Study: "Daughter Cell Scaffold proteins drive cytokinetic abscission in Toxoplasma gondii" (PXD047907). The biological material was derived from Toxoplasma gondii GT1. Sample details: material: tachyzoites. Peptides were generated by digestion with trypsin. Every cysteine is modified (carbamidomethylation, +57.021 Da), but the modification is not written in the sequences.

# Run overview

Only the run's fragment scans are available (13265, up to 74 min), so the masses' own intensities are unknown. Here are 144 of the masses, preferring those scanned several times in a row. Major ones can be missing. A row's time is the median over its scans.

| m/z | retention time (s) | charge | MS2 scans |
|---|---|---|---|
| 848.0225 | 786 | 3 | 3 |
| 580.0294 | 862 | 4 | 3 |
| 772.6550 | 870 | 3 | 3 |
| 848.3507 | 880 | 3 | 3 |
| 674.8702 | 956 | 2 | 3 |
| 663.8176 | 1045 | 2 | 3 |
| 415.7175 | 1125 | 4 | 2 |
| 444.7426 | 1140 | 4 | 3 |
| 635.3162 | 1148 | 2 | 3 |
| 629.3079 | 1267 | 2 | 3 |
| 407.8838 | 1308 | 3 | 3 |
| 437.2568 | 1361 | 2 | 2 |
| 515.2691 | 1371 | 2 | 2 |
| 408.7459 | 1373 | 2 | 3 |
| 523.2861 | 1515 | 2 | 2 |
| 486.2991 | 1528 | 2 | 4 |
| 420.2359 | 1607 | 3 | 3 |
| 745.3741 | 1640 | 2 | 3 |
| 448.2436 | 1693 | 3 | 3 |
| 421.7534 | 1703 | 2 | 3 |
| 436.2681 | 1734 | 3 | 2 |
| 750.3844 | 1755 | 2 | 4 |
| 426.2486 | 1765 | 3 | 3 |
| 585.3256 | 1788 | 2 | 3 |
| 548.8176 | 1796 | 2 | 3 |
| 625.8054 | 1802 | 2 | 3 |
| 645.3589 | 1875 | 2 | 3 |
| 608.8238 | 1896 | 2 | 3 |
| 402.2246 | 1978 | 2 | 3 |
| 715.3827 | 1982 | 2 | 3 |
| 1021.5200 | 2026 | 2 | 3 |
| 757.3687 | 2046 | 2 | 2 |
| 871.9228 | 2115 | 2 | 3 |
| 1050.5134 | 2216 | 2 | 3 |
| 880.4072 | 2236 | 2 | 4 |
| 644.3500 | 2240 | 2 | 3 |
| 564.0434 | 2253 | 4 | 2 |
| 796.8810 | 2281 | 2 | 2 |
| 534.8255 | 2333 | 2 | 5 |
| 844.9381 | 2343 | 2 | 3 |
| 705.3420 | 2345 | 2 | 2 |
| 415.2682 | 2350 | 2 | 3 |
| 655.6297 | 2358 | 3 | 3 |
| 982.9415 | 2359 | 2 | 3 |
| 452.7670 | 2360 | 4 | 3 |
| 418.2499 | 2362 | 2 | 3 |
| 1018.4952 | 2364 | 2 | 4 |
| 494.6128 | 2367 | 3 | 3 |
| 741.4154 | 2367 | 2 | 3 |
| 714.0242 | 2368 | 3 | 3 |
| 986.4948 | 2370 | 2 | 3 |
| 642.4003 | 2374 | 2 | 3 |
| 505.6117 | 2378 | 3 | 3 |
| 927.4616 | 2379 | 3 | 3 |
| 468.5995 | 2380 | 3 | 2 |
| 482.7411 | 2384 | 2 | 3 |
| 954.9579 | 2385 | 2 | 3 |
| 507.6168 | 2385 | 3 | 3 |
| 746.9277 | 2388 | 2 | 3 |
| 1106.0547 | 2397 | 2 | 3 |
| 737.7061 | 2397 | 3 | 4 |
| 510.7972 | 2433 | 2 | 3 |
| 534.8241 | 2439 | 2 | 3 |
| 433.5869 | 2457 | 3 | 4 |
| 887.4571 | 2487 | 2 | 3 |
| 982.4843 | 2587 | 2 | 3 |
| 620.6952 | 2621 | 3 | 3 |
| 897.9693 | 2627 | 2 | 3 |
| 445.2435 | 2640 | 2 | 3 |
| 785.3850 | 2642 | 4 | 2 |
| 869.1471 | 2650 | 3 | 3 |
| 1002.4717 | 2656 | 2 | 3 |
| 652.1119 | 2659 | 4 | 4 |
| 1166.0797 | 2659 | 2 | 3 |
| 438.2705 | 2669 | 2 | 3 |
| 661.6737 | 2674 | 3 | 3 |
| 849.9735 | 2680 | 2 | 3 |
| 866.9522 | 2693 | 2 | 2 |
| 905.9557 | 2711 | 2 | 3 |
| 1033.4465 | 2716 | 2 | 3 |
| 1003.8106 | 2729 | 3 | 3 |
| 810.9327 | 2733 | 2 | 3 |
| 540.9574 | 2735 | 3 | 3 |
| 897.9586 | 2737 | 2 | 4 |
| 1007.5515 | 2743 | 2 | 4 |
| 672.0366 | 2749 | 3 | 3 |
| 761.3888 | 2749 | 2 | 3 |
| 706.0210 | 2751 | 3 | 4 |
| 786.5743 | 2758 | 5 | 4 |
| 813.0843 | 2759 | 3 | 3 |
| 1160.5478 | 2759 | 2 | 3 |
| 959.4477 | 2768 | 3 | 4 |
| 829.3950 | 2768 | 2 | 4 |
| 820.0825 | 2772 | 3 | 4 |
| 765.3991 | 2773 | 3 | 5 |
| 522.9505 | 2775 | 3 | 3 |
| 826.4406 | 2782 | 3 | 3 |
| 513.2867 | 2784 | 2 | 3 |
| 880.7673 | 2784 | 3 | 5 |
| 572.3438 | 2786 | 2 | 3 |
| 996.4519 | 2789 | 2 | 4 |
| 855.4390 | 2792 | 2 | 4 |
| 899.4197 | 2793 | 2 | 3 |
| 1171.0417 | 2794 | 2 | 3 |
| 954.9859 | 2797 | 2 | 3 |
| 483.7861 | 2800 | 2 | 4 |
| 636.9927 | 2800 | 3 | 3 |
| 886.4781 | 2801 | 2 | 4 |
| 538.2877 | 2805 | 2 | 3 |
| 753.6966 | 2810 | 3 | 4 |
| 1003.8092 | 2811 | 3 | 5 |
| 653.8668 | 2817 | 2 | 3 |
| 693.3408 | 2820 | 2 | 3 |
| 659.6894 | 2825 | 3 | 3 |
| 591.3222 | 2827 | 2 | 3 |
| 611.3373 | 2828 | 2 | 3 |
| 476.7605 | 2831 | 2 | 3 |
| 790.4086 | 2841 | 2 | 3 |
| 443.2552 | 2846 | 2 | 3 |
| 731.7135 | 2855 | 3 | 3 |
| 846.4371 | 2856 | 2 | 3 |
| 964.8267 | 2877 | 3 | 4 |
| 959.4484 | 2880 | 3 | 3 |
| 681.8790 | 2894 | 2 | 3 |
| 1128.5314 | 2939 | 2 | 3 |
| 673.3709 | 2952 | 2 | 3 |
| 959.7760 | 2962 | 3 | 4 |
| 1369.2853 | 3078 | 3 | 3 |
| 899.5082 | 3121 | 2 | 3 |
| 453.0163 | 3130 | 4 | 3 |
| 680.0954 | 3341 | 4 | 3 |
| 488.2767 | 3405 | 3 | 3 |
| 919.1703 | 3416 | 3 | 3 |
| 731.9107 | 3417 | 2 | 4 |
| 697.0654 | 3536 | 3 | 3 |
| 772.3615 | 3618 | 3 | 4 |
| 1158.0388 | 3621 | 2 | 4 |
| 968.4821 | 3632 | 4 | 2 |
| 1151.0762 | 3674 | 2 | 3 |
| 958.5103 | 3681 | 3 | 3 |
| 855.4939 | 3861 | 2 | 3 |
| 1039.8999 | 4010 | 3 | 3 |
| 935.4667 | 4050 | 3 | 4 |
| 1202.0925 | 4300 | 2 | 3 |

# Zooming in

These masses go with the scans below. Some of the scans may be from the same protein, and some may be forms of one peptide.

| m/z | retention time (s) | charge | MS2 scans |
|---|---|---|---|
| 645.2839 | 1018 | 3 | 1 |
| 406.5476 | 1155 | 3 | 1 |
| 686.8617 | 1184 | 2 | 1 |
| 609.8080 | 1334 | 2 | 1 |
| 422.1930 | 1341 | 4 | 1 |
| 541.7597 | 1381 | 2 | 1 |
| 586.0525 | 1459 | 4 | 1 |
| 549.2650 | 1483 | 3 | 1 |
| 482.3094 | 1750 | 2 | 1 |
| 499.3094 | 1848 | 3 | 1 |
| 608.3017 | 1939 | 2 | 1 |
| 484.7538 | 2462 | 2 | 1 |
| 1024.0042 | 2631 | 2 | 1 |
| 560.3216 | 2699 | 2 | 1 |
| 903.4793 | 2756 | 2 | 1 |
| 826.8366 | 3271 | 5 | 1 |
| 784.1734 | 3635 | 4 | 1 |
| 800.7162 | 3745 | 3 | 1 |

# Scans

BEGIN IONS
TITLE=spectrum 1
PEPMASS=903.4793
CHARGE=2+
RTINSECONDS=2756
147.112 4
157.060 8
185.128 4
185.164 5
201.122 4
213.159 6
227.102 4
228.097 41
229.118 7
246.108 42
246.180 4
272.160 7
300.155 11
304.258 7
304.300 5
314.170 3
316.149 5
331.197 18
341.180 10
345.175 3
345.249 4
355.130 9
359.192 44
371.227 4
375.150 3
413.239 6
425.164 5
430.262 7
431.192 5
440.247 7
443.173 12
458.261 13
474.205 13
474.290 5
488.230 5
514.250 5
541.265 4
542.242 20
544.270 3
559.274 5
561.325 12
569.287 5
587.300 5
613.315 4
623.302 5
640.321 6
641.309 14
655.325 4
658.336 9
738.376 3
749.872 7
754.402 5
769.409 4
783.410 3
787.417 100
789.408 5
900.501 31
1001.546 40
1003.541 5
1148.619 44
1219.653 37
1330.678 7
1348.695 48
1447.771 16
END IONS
Matches:
1. SSALVEAFTLPESEVVK	99%
Fragment annotation: y1 (147.112), y2 (246.180), y3 (345.249), y4 (474.290), y5 (561.325), y7 (787.417), y8 (900.501), y9 (1001.546), y10 (1148.619), y11 (1219.653), y12 (1348.695), y13 (1447.771), b3 (246.108), b4 (359.192), b5 (458.261), b6 (587.300), b7 (658.336), y7-H2O (769.409), y12-H2O (1330.678), b2-H2O (157.060), b3-H2O (228.097), b4-H2O (341.180), b5-H2O (440.247), b6-H2O (569.287), a4 (331.197), a5 (430.262), internal-AL (185.128), internal-LV-CO (185.164), internal-VE-CO (201.122), internal-LV (213.159), internal-PE (227.102), internal-VE (229.118), internal-SAL (272.160), internal-VEA (300.155), internal-SEV (316.149), internal-SALV (371.227), internal-ALVE (413.239), internal-PESE (443.173), internal-PESEV (542.242), internal-PESEVV (641.309)

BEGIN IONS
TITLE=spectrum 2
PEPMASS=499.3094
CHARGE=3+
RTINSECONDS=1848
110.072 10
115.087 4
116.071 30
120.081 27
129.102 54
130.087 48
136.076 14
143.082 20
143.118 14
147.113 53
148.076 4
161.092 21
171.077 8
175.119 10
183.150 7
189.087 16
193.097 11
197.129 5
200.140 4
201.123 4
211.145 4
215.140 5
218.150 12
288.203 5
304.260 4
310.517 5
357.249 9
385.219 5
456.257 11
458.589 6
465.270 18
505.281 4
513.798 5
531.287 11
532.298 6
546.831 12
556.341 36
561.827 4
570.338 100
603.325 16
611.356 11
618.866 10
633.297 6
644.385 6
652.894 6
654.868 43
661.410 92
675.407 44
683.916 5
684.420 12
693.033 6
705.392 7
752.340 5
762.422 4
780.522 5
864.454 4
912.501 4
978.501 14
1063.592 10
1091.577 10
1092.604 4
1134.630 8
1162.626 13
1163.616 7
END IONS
Matches:
1. RVEAFLGRPLPLK	99%
Fragment annotation: y1 (147.113), y3 (357.249), b3 (385.219), b4 (456.257), b5 (603.325), b8²⁺ (465.270), b9²⁺ (513.798), b10²⁺ (570.338), b11²⁺ (618.866), b12²⁺ (675.407), y1-H2O (129.102), y1-NH3 (130.087), y12-H2O²⁺ (661.410), b2-NH3²⁺ (120.081), b8-NH3 (912.501), b9-NH3²⁺ (505.281), b10-NH3²⁺ (561.827), internal-PL-CO (183.150), internal-PL (211.145)

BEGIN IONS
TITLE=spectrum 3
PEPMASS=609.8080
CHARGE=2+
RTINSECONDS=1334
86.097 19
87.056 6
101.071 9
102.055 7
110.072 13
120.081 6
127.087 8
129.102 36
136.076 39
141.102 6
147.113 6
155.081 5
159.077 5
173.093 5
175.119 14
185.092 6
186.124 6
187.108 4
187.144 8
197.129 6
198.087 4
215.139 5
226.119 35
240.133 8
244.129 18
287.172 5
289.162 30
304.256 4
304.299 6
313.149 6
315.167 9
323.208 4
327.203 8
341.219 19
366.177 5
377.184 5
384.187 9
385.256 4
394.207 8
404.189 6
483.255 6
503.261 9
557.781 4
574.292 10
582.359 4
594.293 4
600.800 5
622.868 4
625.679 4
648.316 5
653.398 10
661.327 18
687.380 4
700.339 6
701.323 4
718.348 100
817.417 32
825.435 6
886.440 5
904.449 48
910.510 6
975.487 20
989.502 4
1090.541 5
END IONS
Matches:
1. GSVASVGSAVDNR	99%
Fragment annotation: y1 (175.119), y2 (289.162), y3 (404.189), y4 (503.261), y5 (574.292), y6 (661.327), y7 (718.348), y8 (817.417), y9 (904.449), y10 (975.487), b3 (244.129), b4 (315.167), y7-H2O (700.339), y7-NH3 (701.323), y9-H2O (886.440), b3-H2O (226.119), b5-H2O (384.187), b6-H2O (483.255), a4 (287.172), p-H2O²⁺ (600.800), internal-AS (159.077), internal-SV (187.108), imm(N) (87.056)

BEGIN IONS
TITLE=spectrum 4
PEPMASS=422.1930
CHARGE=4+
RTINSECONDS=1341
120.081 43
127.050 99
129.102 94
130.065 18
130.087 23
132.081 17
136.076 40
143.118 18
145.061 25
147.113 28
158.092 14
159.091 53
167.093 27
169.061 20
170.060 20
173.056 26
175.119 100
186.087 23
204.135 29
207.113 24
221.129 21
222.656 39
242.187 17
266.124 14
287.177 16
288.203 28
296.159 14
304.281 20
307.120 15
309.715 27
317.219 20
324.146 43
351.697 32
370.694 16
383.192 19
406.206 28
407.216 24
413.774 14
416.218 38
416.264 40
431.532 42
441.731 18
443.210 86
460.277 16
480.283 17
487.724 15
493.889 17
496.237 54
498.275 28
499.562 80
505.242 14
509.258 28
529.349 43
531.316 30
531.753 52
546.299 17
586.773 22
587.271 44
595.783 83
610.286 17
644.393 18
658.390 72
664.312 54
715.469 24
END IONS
Matches:
1. GDWHQACEEELRR	99%
Fragment annotation: y1 (175.119), y3²⁺ (222.656), y4²⁺ (287.177), y5²⁺ (351.697), y6²⁺ (416.218), y7²⁺ (496.237), y8²⁺ (531.753), y9²⁺ (595.783), y10²⁺ (664.312), y10³⁺ (443.210), y11³⁺ (505.242), b2 (173.056), y1-NH3 (158.092), y6-H2O²⁺ (407.216), y7-NH3²⁺ (487.724), y9-H2O²⁺ (586.773), y9-NH3²⁺ (587.271), a2 (145.061), imm(W) (159.091)

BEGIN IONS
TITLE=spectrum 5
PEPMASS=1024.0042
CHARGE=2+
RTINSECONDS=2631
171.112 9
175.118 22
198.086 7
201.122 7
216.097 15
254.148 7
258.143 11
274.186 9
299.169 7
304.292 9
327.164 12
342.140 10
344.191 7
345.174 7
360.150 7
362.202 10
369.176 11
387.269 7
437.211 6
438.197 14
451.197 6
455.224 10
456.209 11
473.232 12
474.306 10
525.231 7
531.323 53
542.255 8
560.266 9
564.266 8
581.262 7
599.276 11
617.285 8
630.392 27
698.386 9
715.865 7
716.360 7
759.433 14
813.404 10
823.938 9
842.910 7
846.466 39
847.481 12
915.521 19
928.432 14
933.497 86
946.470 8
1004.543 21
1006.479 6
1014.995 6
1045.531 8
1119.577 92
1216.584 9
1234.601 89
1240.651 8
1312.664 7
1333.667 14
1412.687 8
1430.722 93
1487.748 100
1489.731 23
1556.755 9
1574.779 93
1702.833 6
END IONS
Matches:
1. LGSSQSGPVDWSSEVGSLVR	99%
Fragment annotation: y1 (175.118), y2 (274.186), y3 (387.269), y4 (474.306), y5 (531.323), y6 (630.392), y7 (759.433), y8 (846.466), y9 (933.497), y10 (1119.577), y11 (1234.601), y12 (1333.667), y13 (1430.722), y13²⁺ (715.865), y14 (1487.748), y15 (1574.779), y16 (1702.833), b2 (171.112), b3 (258.143), b4 (345.174), b5 (473.232), b6 (560.266), b7 (617.285), b9 (813.404), b10 (928.432), y11-H2O (1216.584), y15-H2O (1556.755), y16-H2O²⁺ (842.910), b4-H2O (327.164), b5-H2O (455.224), b5-NH3 (456.209), b6-H2O (542.255), b7-H2O (599.276), p-H2O²⁺ (1014.995), internal-SQ-H2O (198.086), internal-SL (201.122), internal-SQ (216.097), internal-GPV (254.148), internal-GSSQ (360.150), internal-GPVD (369.176), y13²⁺ M+1 (716.360)

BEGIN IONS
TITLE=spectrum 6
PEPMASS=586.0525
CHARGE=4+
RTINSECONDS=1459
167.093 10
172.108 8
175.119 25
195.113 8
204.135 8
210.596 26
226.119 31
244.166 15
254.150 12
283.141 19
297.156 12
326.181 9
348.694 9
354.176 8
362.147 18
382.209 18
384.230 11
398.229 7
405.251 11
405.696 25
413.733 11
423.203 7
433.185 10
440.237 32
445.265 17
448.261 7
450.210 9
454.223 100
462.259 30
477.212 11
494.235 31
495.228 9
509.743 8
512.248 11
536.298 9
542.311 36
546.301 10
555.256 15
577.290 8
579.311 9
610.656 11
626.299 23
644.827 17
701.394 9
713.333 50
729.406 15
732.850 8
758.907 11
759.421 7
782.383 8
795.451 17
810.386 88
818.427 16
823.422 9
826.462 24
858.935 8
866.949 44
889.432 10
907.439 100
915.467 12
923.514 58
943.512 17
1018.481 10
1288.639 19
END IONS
Matches:
1. GTGPQAPPPIHPGVQPPSADQHR	99%
Fragment annotation: y1 (175.119), y3 (440.237), y5 (626.299), y6 (713.333), y7 (810.386), y7²⁺ (405.696), y8 (907.439), y8²⁺ (454.223), y12 (1288.639), y12²⁺ (644.827), y15²⁺ (818.427), y16²⁺ (866.949), y17²⁺ (915.467), y17³⁺ (610.656), b6 (512.248), y8-H2O (889.432), y9-NH3 (1018.481), y9-NH3²⁺ (509.743), b5-H2O (423.203), b6-H2O (494.235), internal-PP (195.113), internal-PQ (226.119), internal-PGV (254.150), internal-GPQ (283.141), internal-PQA (297.156), internal-GPQA (354.176), internal-PGVQ (382.209), internal-PPPI (405.251), internal-PPPIH (542.311)

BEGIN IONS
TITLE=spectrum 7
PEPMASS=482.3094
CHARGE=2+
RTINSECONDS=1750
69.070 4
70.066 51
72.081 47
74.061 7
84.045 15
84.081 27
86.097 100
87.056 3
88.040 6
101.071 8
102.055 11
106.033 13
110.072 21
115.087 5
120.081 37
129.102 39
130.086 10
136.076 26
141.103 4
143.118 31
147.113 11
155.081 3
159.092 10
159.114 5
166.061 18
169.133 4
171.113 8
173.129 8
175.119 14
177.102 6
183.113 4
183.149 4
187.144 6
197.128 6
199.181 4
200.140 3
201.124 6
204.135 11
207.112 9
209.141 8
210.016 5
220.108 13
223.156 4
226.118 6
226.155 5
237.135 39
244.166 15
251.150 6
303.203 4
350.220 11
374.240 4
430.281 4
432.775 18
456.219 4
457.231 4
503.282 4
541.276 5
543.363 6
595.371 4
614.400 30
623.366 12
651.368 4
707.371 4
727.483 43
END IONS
Matches:
1. VHLALAALR	99%
Fragment annotation: y1 (175.119), y4 (430.281), y5 (543.363), y6 (614.400), y7 (727.483), y8²⁺ (432.775), b2 (237.135), b3 (350.220), a2 (209.141), imm(V) (72.081), imm(L/I) (86.097), imm(H) (110.072)

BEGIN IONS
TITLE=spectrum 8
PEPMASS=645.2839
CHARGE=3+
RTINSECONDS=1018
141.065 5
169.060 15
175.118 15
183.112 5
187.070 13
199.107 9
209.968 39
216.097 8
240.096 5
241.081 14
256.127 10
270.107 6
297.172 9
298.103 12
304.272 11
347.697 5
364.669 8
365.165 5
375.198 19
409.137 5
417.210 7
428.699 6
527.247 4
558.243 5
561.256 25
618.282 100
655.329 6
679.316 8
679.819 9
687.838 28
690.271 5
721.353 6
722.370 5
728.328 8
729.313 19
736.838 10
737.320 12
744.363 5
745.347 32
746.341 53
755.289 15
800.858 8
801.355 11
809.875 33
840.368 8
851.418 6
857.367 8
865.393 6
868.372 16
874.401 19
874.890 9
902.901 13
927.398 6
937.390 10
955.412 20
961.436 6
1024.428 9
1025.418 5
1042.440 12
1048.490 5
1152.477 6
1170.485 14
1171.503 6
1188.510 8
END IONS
Matches:
1. EGEEDGRLSSQQGGEAER	99%
Fragment annotation: y1 (175.118), y3 (375.198), y5 (561.256), y6 (618.282), y7 (746.341), y8 (874.401), y9 (961.436), y13²⁺ (687.838), y14²⁺ (745.347), y15²⁺ (809.875), y17²⁺ (902.901), b2 (187.070), b11 (1188.510), y7-H2O (728.328), y7-NH3 (729.313), y7-H2O²⁺ (364.669), y7-NH3²⁺ (365.165), y8-NH3 (857.367), y8-H2O²⁺ (428.699), y13-NH3²⁺ (679.316), y14-NH3²⁺ (736.838), y15-H2O²⁺ (800.858), y15-NH3²⁺ (801.355), y16-H2O²⁺ (865.393), b2-H2O (169.060), b3-H2O (298.103), b7-H2O (755.289), b8-H2O (868.372), b9-H2O (955.412), b10-H2O (1042.440), b11-H2O (1170.485), internal-SQ (216.097), y13-NH3²⁺ M+1 (679.819)

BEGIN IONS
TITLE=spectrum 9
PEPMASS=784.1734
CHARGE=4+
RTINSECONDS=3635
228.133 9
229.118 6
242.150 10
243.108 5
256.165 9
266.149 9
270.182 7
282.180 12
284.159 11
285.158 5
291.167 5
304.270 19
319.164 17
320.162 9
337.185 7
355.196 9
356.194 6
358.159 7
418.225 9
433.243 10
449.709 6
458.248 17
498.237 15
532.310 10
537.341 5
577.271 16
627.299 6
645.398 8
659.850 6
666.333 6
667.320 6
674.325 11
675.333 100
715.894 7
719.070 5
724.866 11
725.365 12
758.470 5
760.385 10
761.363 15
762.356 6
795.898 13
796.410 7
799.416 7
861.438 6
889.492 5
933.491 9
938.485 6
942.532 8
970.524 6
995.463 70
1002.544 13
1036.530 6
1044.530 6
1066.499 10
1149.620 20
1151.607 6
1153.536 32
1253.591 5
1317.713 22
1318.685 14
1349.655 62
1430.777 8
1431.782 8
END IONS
Matches:
1. LVGYVILEDFPALIAAVPVSAPHSSEPWR	99%
Fragment annotation: y3 (458.248), y5 (674.325), y6 (761.363), y7²⁺ (449.709), y8 (995.463), y8²⁺ (498.237), y9 (1066.499), y10 (1153.536), y10²⁺ (577.271), y12 (1349.655), y12²⁺ (675.333), y13²⁺ (724.866), y14²⁺ (760.385), y15²⁺ (795.898), b3 (270.182), b4 (433.243), b5 (532.310), b6 (645.398), b7 (758.470), b9 (1002.544), b10 (1149.620), b12 (1317.713), b13 (1430.777), y12-H2O²⁺ (666.333), internal-AAV (242.150), internal-IAA (256.165), internal-PVS-H2O (266.149), internal-PAL (282.180), internal-PVS (284.159), internal-VGY (320.162), internal-PVSA (355.196), internal-LED (358.159), internal-PALIAA (537.341), y13²⁺ M+1 (725.365), b13 M+1 (1431.782)

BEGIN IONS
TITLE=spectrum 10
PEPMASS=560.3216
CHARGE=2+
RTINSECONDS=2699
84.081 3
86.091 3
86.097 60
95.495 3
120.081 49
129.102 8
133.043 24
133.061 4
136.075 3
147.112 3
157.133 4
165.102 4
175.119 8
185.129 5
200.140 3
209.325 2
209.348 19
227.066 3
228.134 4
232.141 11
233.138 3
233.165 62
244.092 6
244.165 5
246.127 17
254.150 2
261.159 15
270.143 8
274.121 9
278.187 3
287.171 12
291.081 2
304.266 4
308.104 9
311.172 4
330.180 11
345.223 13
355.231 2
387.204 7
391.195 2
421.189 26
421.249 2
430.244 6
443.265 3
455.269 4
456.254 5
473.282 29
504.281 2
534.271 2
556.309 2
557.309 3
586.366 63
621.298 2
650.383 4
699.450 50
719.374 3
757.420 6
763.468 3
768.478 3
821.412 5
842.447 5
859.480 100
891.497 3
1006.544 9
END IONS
Matches:
1. LFCLLQLGR	99%
Fragment annotation: y1 (175.119), y2 (232.141), y3 (345.223), y4 (473.282), y5 (586.366), y6 (699.450), y7 (859.480), y7²⁺ (430.244), y8 (1006.544), b2 (261.159), b3 (421.189), b4 (534.271), y4-H2O (455.269), y4-NH3 (456.254), y7-NH3 (842.447), a2 (233.165), internal-CL-CO (246.127), internal-CL (274.121), internal-FC (308.104), internal-LLQ (355.231), internal-CLL (387.204), imm(L/I) (86.097), imm(F) (120.081), imm(C(cam)) (133.043)

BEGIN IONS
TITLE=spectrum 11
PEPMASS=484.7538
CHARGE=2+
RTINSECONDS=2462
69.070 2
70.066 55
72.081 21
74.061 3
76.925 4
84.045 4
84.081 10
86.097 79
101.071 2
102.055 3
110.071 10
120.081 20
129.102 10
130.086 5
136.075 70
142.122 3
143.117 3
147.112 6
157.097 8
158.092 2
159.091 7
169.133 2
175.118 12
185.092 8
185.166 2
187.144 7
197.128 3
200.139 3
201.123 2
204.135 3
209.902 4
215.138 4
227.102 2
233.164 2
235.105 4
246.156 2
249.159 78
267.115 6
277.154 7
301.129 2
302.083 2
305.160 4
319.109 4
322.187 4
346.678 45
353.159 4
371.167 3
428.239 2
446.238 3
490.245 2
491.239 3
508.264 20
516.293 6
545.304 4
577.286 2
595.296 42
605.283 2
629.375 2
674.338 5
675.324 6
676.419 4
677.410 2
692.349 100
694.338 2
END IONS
Matches:
1. YIPSWFR	98%
Fragment annotation: y1 (175.118), y2 (322.187), y3 (508.264), y4 (595.296), y5 (692.349), y5²⁺ (346.678), b2 (277.154), y1-NH3 (158.092), y2-NH3 (305.160), y3-NH3 (491.239), y4-H2O (577.286), y5-H2O (674.338), y5-NH3 (675.324), a2 (249.159), internal-PS-CO (157.097), internal-PS (185.092), internal-PSW-H2O (353.159), internal-PSW (371.167), imm(P) (70.066), imm(L/I) (86.097), imm(F) (120.081), imm(Y) (136.075), imm(W) (159.091)

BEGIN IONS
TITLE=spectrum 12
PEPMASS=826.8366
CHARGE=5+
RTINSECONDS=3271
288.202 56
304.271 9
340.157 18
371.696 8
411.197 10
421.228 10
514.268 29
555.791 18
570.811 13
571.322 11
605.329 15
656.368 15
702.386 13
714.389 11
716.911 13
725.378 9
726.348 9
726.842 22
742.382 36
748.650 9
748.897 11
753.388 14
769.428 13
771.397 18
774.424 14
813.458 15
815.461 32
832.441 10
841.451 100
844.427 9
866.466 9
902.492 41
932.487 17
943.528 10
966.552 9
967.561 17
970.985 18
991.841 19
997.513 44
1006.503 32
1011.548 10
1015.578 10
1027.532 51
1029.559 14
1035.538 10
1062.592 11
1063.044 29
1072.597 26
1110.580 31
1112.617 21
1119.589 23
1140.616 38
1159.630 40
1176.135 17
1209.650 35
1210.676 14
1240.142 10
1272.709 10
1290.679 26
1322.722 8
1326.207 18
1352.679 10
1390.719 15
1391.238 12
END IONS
Matches:
1. QSRPSSVVWLPNQATQLLLAYDDDRHPVLQLWDLR	98%
Fragment annotation: y2 (288.202), y5 (702.386), y7 (943.528), y11²⁺ (716.911), y12²⁺ (774.424), y15²⁺ (970.985), y16²⁺ (1006.503), y17²⁺ (1063.044), y18²⁺ (1119.589), y19²⁺ (1176.135), y20²⁺ (1240.142), y21²⁺ (1290.679), y22²⁺ (1326.207), y25³⁺ (997.513), b7 (742.382), b7²⁺ (371.696), b8 (841.451), b8²⁺ (421.228), b9 (1027.532), b9²⁺ (514.268), b10 (1140.616), b10²⁺ (570.811), y18-H2O²⁺ (1110.580), a7 (714.389), a8 (813.458), a10 (1112.617), internal-PNQA (411.197)

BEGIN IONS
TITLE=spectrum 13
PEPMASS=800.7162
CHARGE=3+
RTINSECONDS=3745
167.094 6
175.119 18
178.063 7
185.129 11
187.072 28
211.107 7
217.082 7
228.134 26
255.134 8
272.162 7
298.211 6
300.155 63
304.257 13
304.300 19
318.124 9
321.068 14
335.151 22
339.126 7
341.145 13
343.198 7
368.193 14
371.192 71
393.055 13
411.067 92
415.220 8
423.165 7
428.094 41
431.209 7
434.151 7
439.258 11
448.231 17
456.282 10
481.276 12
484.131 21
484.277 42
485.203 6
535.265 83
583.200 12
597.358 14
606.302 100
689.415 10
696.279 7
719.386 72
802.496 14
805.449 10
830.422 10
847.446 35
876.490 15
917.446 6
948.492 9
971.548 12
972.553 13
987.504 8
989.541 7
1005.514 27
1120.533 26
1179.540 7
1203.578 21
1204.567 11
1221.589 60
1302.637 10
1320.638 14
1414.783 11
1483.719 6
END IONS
Matches:
1. DALALLCCYVTDGTQLASLCR	99%
Fragment annotation: y1 (175.119), y2 (335.151), y3 (448.231), y4 (535.265), y5 (606.302), y6 (719.386), y7 (847.446), y8 (948.492), y9 (1005.514), y10 (1120.533), y11 (1221.589), y13 (1483.719), b2 (187.072), b3 (300.155), b4 (371.192), b5 (484.277), b6 (597.358), y2-NH3 (318.124), y3-NH3 (431.209), y7-NH3 (830.422), y7-H2O²⁺ (415.220), y9-H2O (987.504), y11-H2O (1203.578), y11-NH3 (1204.567), y12-H2O (1302.637), a3 (272.162), a4 (343.198), a5 (456.282), internal-AL (185.129), internal-TD (217.082), internal-LAL (298.211), internal-CC (321.068), internal-LCC (434.151), internal-CCY (484.131), internal-CCYV (583.200)

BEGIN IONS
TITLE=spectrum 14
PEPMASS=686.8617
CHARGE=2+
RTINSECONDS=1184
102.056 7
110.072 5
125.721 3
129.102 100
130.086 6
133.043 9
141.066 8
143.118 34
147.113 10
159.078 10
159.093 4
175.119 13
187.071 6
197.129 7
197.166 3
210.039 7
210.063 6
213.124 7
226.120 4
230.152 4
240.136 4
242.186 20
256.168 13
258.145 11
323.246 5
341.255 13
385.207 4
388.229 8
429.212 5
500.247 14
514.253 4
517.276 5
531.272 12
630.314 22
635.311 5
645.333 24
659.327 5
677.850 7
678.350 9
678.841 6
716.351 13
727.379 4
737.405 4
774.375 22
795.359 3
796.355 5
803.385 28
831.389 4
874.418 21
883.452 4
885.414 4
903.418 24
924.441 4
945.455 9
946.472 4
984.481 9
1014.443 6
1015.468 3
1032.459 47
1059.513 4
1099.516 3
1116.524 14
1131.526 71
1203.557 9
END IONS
Matches:
1. IKVEEEGAEAAAR	99%
Fragment annotation: y1 (175.119), y4 (388.229), y5 (517.276), y7 (645.333), y8 (774.375), y9 (903.418), y10 (1032.459), y11 (1131.526), y12²⁺ (630.314), b2 (242.186), b3 (341.255), y5-NH3 (500.247), y9-H2O (885.414), y10-H2O (1014.443), b3-H2O (323.246), p-H2O²⁺ (677.850), p-NH3²⁺ (678.350), internal-EG-CO (159.078), internal-EG (187.071), imm(E) (102.056)

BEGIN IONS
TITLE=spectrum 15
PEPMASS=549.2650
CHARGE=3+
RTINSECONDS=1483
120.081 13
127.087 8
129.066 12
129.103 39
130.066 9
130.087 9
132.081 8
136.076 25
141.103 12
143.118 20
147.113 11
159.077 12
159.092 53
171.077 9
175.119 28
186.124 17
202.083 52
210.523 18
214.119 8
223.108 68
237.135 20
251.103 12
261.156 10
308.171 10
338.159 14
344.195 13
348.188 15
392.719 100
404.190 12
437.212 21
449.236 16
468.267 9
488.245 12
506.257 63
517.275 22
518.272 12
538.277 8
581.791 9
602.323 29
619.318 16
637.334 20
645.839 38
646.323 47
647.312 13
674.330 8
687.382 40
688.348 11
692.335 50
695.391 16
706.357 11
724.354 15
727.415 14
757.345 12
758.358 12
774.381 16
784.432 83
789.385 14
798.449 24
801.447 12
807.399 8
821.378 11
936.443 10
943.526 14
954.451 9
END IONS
Matches:
1. VHAELSSTEWGTSNK	99%
Fragment annotation: y1 (147.113), y2 (261.156), y3 (348.188), y4 (449.236), y5 (506.257), y6 (692.335), y7 (821.378), b2 (237.135), b3 (308.171), b4 (437.212), b6 (637.334), b7 (724.354), b9 (954.451), y1-H2O (129.103), y1-NH3 (130.087), y5-H2O (488.245), y6-H2O (674.330), y6-NH3²⁺ (338.159), b6-H2O (619.318), b7-H2O (706.357), b8-H2O (807.399), b9-H2O (936.443), imm(W) (159.092)

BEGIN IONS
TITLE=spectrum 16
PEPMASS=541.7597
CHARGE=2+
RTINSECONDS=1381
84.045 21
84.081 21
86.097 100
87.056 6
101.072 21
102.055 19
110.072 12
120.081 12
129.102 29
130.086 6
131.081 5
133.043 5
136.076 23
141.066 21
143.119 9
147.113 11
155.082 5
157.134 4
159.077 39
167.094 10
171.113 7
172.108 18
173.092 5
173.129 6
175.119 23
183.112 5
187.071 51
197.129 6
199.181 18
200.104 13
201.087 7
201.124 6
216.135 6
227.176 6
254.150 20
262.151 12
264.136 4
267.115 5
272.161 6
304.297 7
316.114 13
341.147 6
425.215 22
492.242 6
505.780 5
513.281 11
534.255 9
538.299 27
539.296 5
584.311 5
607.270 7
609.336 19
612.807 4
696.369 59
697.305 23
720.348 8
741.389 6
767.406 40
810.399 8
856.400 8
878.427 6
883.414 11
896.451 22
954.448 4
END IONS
Matches:
1. GEEASALYSR	99%
Fragment annotation: y1 (175.119), y2 (262.151), y3 (425.215), y4 (538.299), y5 (609.336), y6 (696.369), y7 (767.406), y8 (896.451), b2 (187.071), b3 (316.114), a2 (159.077), internal-EA-CO (173.092), internal-EA (201.087), internal-SAL-H2O (254.150), internal-SAL (272.161), imm(E-H2O) (84.045), imm(L/I) (86.097), imm(E) (102.055), imm(Y) (136.076)

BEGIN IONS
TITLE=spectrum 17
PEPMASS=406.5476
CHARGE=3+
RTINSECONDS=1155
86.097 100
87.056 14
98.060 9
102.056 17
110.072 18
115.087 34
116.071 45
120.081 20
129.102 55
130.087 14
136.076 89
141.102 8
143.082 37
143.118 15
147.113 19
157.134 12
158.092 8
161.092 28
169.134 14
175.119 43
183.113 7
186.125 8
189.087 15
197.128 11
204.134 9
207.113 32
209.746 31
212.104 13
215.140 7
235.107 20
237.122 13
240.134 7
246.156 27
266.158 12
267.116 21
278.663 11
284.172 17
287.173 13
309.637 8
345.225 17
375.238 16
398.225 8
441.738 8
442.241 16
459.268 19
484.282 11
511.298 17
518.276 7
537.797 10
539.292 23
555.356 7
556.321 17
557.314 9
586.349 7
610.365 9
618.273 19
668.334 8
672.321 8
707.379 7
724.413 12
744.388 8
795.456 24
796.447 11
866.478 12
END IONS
Matches:
1. STYAANVNIHK	99%
Fragment annotation: y1 (147.113), y2 (284.172), y4 (511.298), y5 (610.365), y6 (724.413), y7 (795.456), y7²⁺ (398.225), y8 (866.478), b2 (189.087), y1-H2O (129.102), y1-NH3 (130.087), y6-NH3 (707.379), a2 (161.092), imm(L/I) (86.097), imm(N) (87.056), imm(H) (110.072), imm(Y) (136.076)

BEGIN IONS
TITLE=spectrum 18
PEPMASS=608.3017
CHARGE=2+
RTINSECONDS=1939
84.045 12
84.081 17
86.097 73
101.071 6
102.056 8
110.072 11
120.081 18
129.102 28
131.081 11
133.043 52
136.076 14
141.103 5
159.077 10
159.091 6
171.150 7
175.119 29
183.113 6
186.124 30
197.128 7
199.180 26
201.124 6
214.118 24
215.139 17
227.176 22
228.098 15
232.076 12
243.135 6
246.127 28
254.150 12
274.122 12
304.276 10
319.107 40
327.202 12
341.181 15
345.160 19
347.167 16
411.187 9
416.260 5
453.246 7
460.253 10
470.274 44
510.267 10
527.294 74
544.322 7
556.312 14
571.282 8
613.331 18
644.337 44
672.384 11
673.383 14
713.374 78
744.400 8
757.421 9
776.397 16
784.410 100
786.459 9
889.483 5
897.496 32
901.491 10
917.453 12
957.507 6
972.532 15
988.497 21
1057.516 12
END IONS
Matches:
1. SACIAWGPPTR	99%
Fragment annotation: y1 (175.119), y4 (470.274), y5 (527.294), y6 (713.374), y7 (784.410), y8 (897.496), b2 (159.077), b3 (319.107), y4-NH3 (453.246), y5-NH3 (510.267), a2 (131.081), internal-AC (232.076), internal-CI-CO (246.127), internal-CI (274.122), internal-ACI (345.160), imm(L/I) (86.097), imm(C(cam)) (133.043), imm(W) (159.091)

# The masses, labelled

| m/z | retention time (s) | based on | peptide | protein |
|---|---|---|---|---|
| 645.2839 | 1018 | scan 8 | EGEEDGRLSSQQGGEAER | WD domain, G-beta repeat-containing protein (S7UT11) |
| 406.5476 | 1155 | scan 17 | STYAANVNIHK | WD domain, G-beta repeat-containing protein (S7UT11) |
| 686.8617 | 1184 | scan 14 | IKVEEEGAEAAAR | Signal recognition particle subunit SRP72 (S7UNG8) |
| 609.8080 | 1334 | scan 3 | GSVASVGSAVDNR | WD domain, G-beta repeat-containing protein (S7UT11) |
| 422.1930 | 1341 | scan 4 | GDWHQACEEELRR | WD domain, G-beta repeat-containing protein (S7UT11) |
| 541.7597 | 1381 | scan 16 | GEEASALYSR | Signal recognition particle subunit SRP72 (S7UNG8) |
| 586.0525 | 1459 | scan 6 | GTGPQAPPPIHPGVQPPSADQHR | WD domain, G-beta repeat-containing protein (S7UT11) |
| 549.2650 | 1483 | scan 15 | VHAELSSTEWGTSNK | WD domain, G-beta repeat-containing protein (S7UT11) |
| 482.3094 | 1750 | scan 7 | VHLALAALR | Signal recognition particle subunit SRP72 (S7UNG8) |
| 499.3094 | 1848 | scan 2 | RVEAFLGRPLPLK | WD domain, G-beta repeat-containing protein (S7UT11) |
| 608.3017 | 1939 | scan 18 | SACIAWGPPTR | WD domain, G-beta repeat-containing protein (S7UT11) |
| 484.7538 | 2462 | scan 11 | YIPSWFR | WD domain, G-beta repeat-containing protein (S7UT11) |
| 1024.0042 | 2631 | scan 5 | LGSSQSGPVDWSSEVGSLVR | WD domain, G-beta repeat-containing protein (S7UT11) |
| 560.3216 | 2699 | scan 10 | LFCLLQLGR | Signal recognition particle subunit SRP72 (S7UNG8) |
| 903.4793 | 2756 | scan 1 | SSALVEAFTLPESEVVK | WD domain, G-beta repeat-containing protein (S7UT11) |
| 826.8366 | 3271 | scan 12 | QSRPSSVVWLPNQATQLLLAYDDDRHPVLQLWDLR | WD domain, G-beta repeat-containing protein (S7UT11) |
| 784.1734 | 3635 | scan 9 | LVGYVILEDFPALIAAVPVSAPHSSEPWR | WD domain, G-beta repeat-containing protein (S7UT11) |
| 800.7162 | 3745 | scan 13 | DALALLCCYVTDGTQLASLCR | WD domain, G-beta repeat-containing protein (S7UT11) |

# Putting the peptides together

- Scans 1, 2, 3, 4, 5, 6, 8, 9, 11, 12, 13, 15, 17 and 18: 14 peptides of WD domain, G-beta repeat-containing protein (TGGT1_311400, S7UT11). These scans cover residues 9-19, 275-309, 452-458, 541-553, 584-613, 755-772, 793-812, 888-937, 1164-1176, 1184-1206, 1464-1474 and 1558-1572 of its 1585 residues.
- Scans 7, 10, 14 and 16: 4 peptides of Signal recognition particle subunit SRP72 (TGGT1_275802, S7UNG8). These scans cover residues 55-63, 77-89, 265-274 and 440-448 of its 731 residues.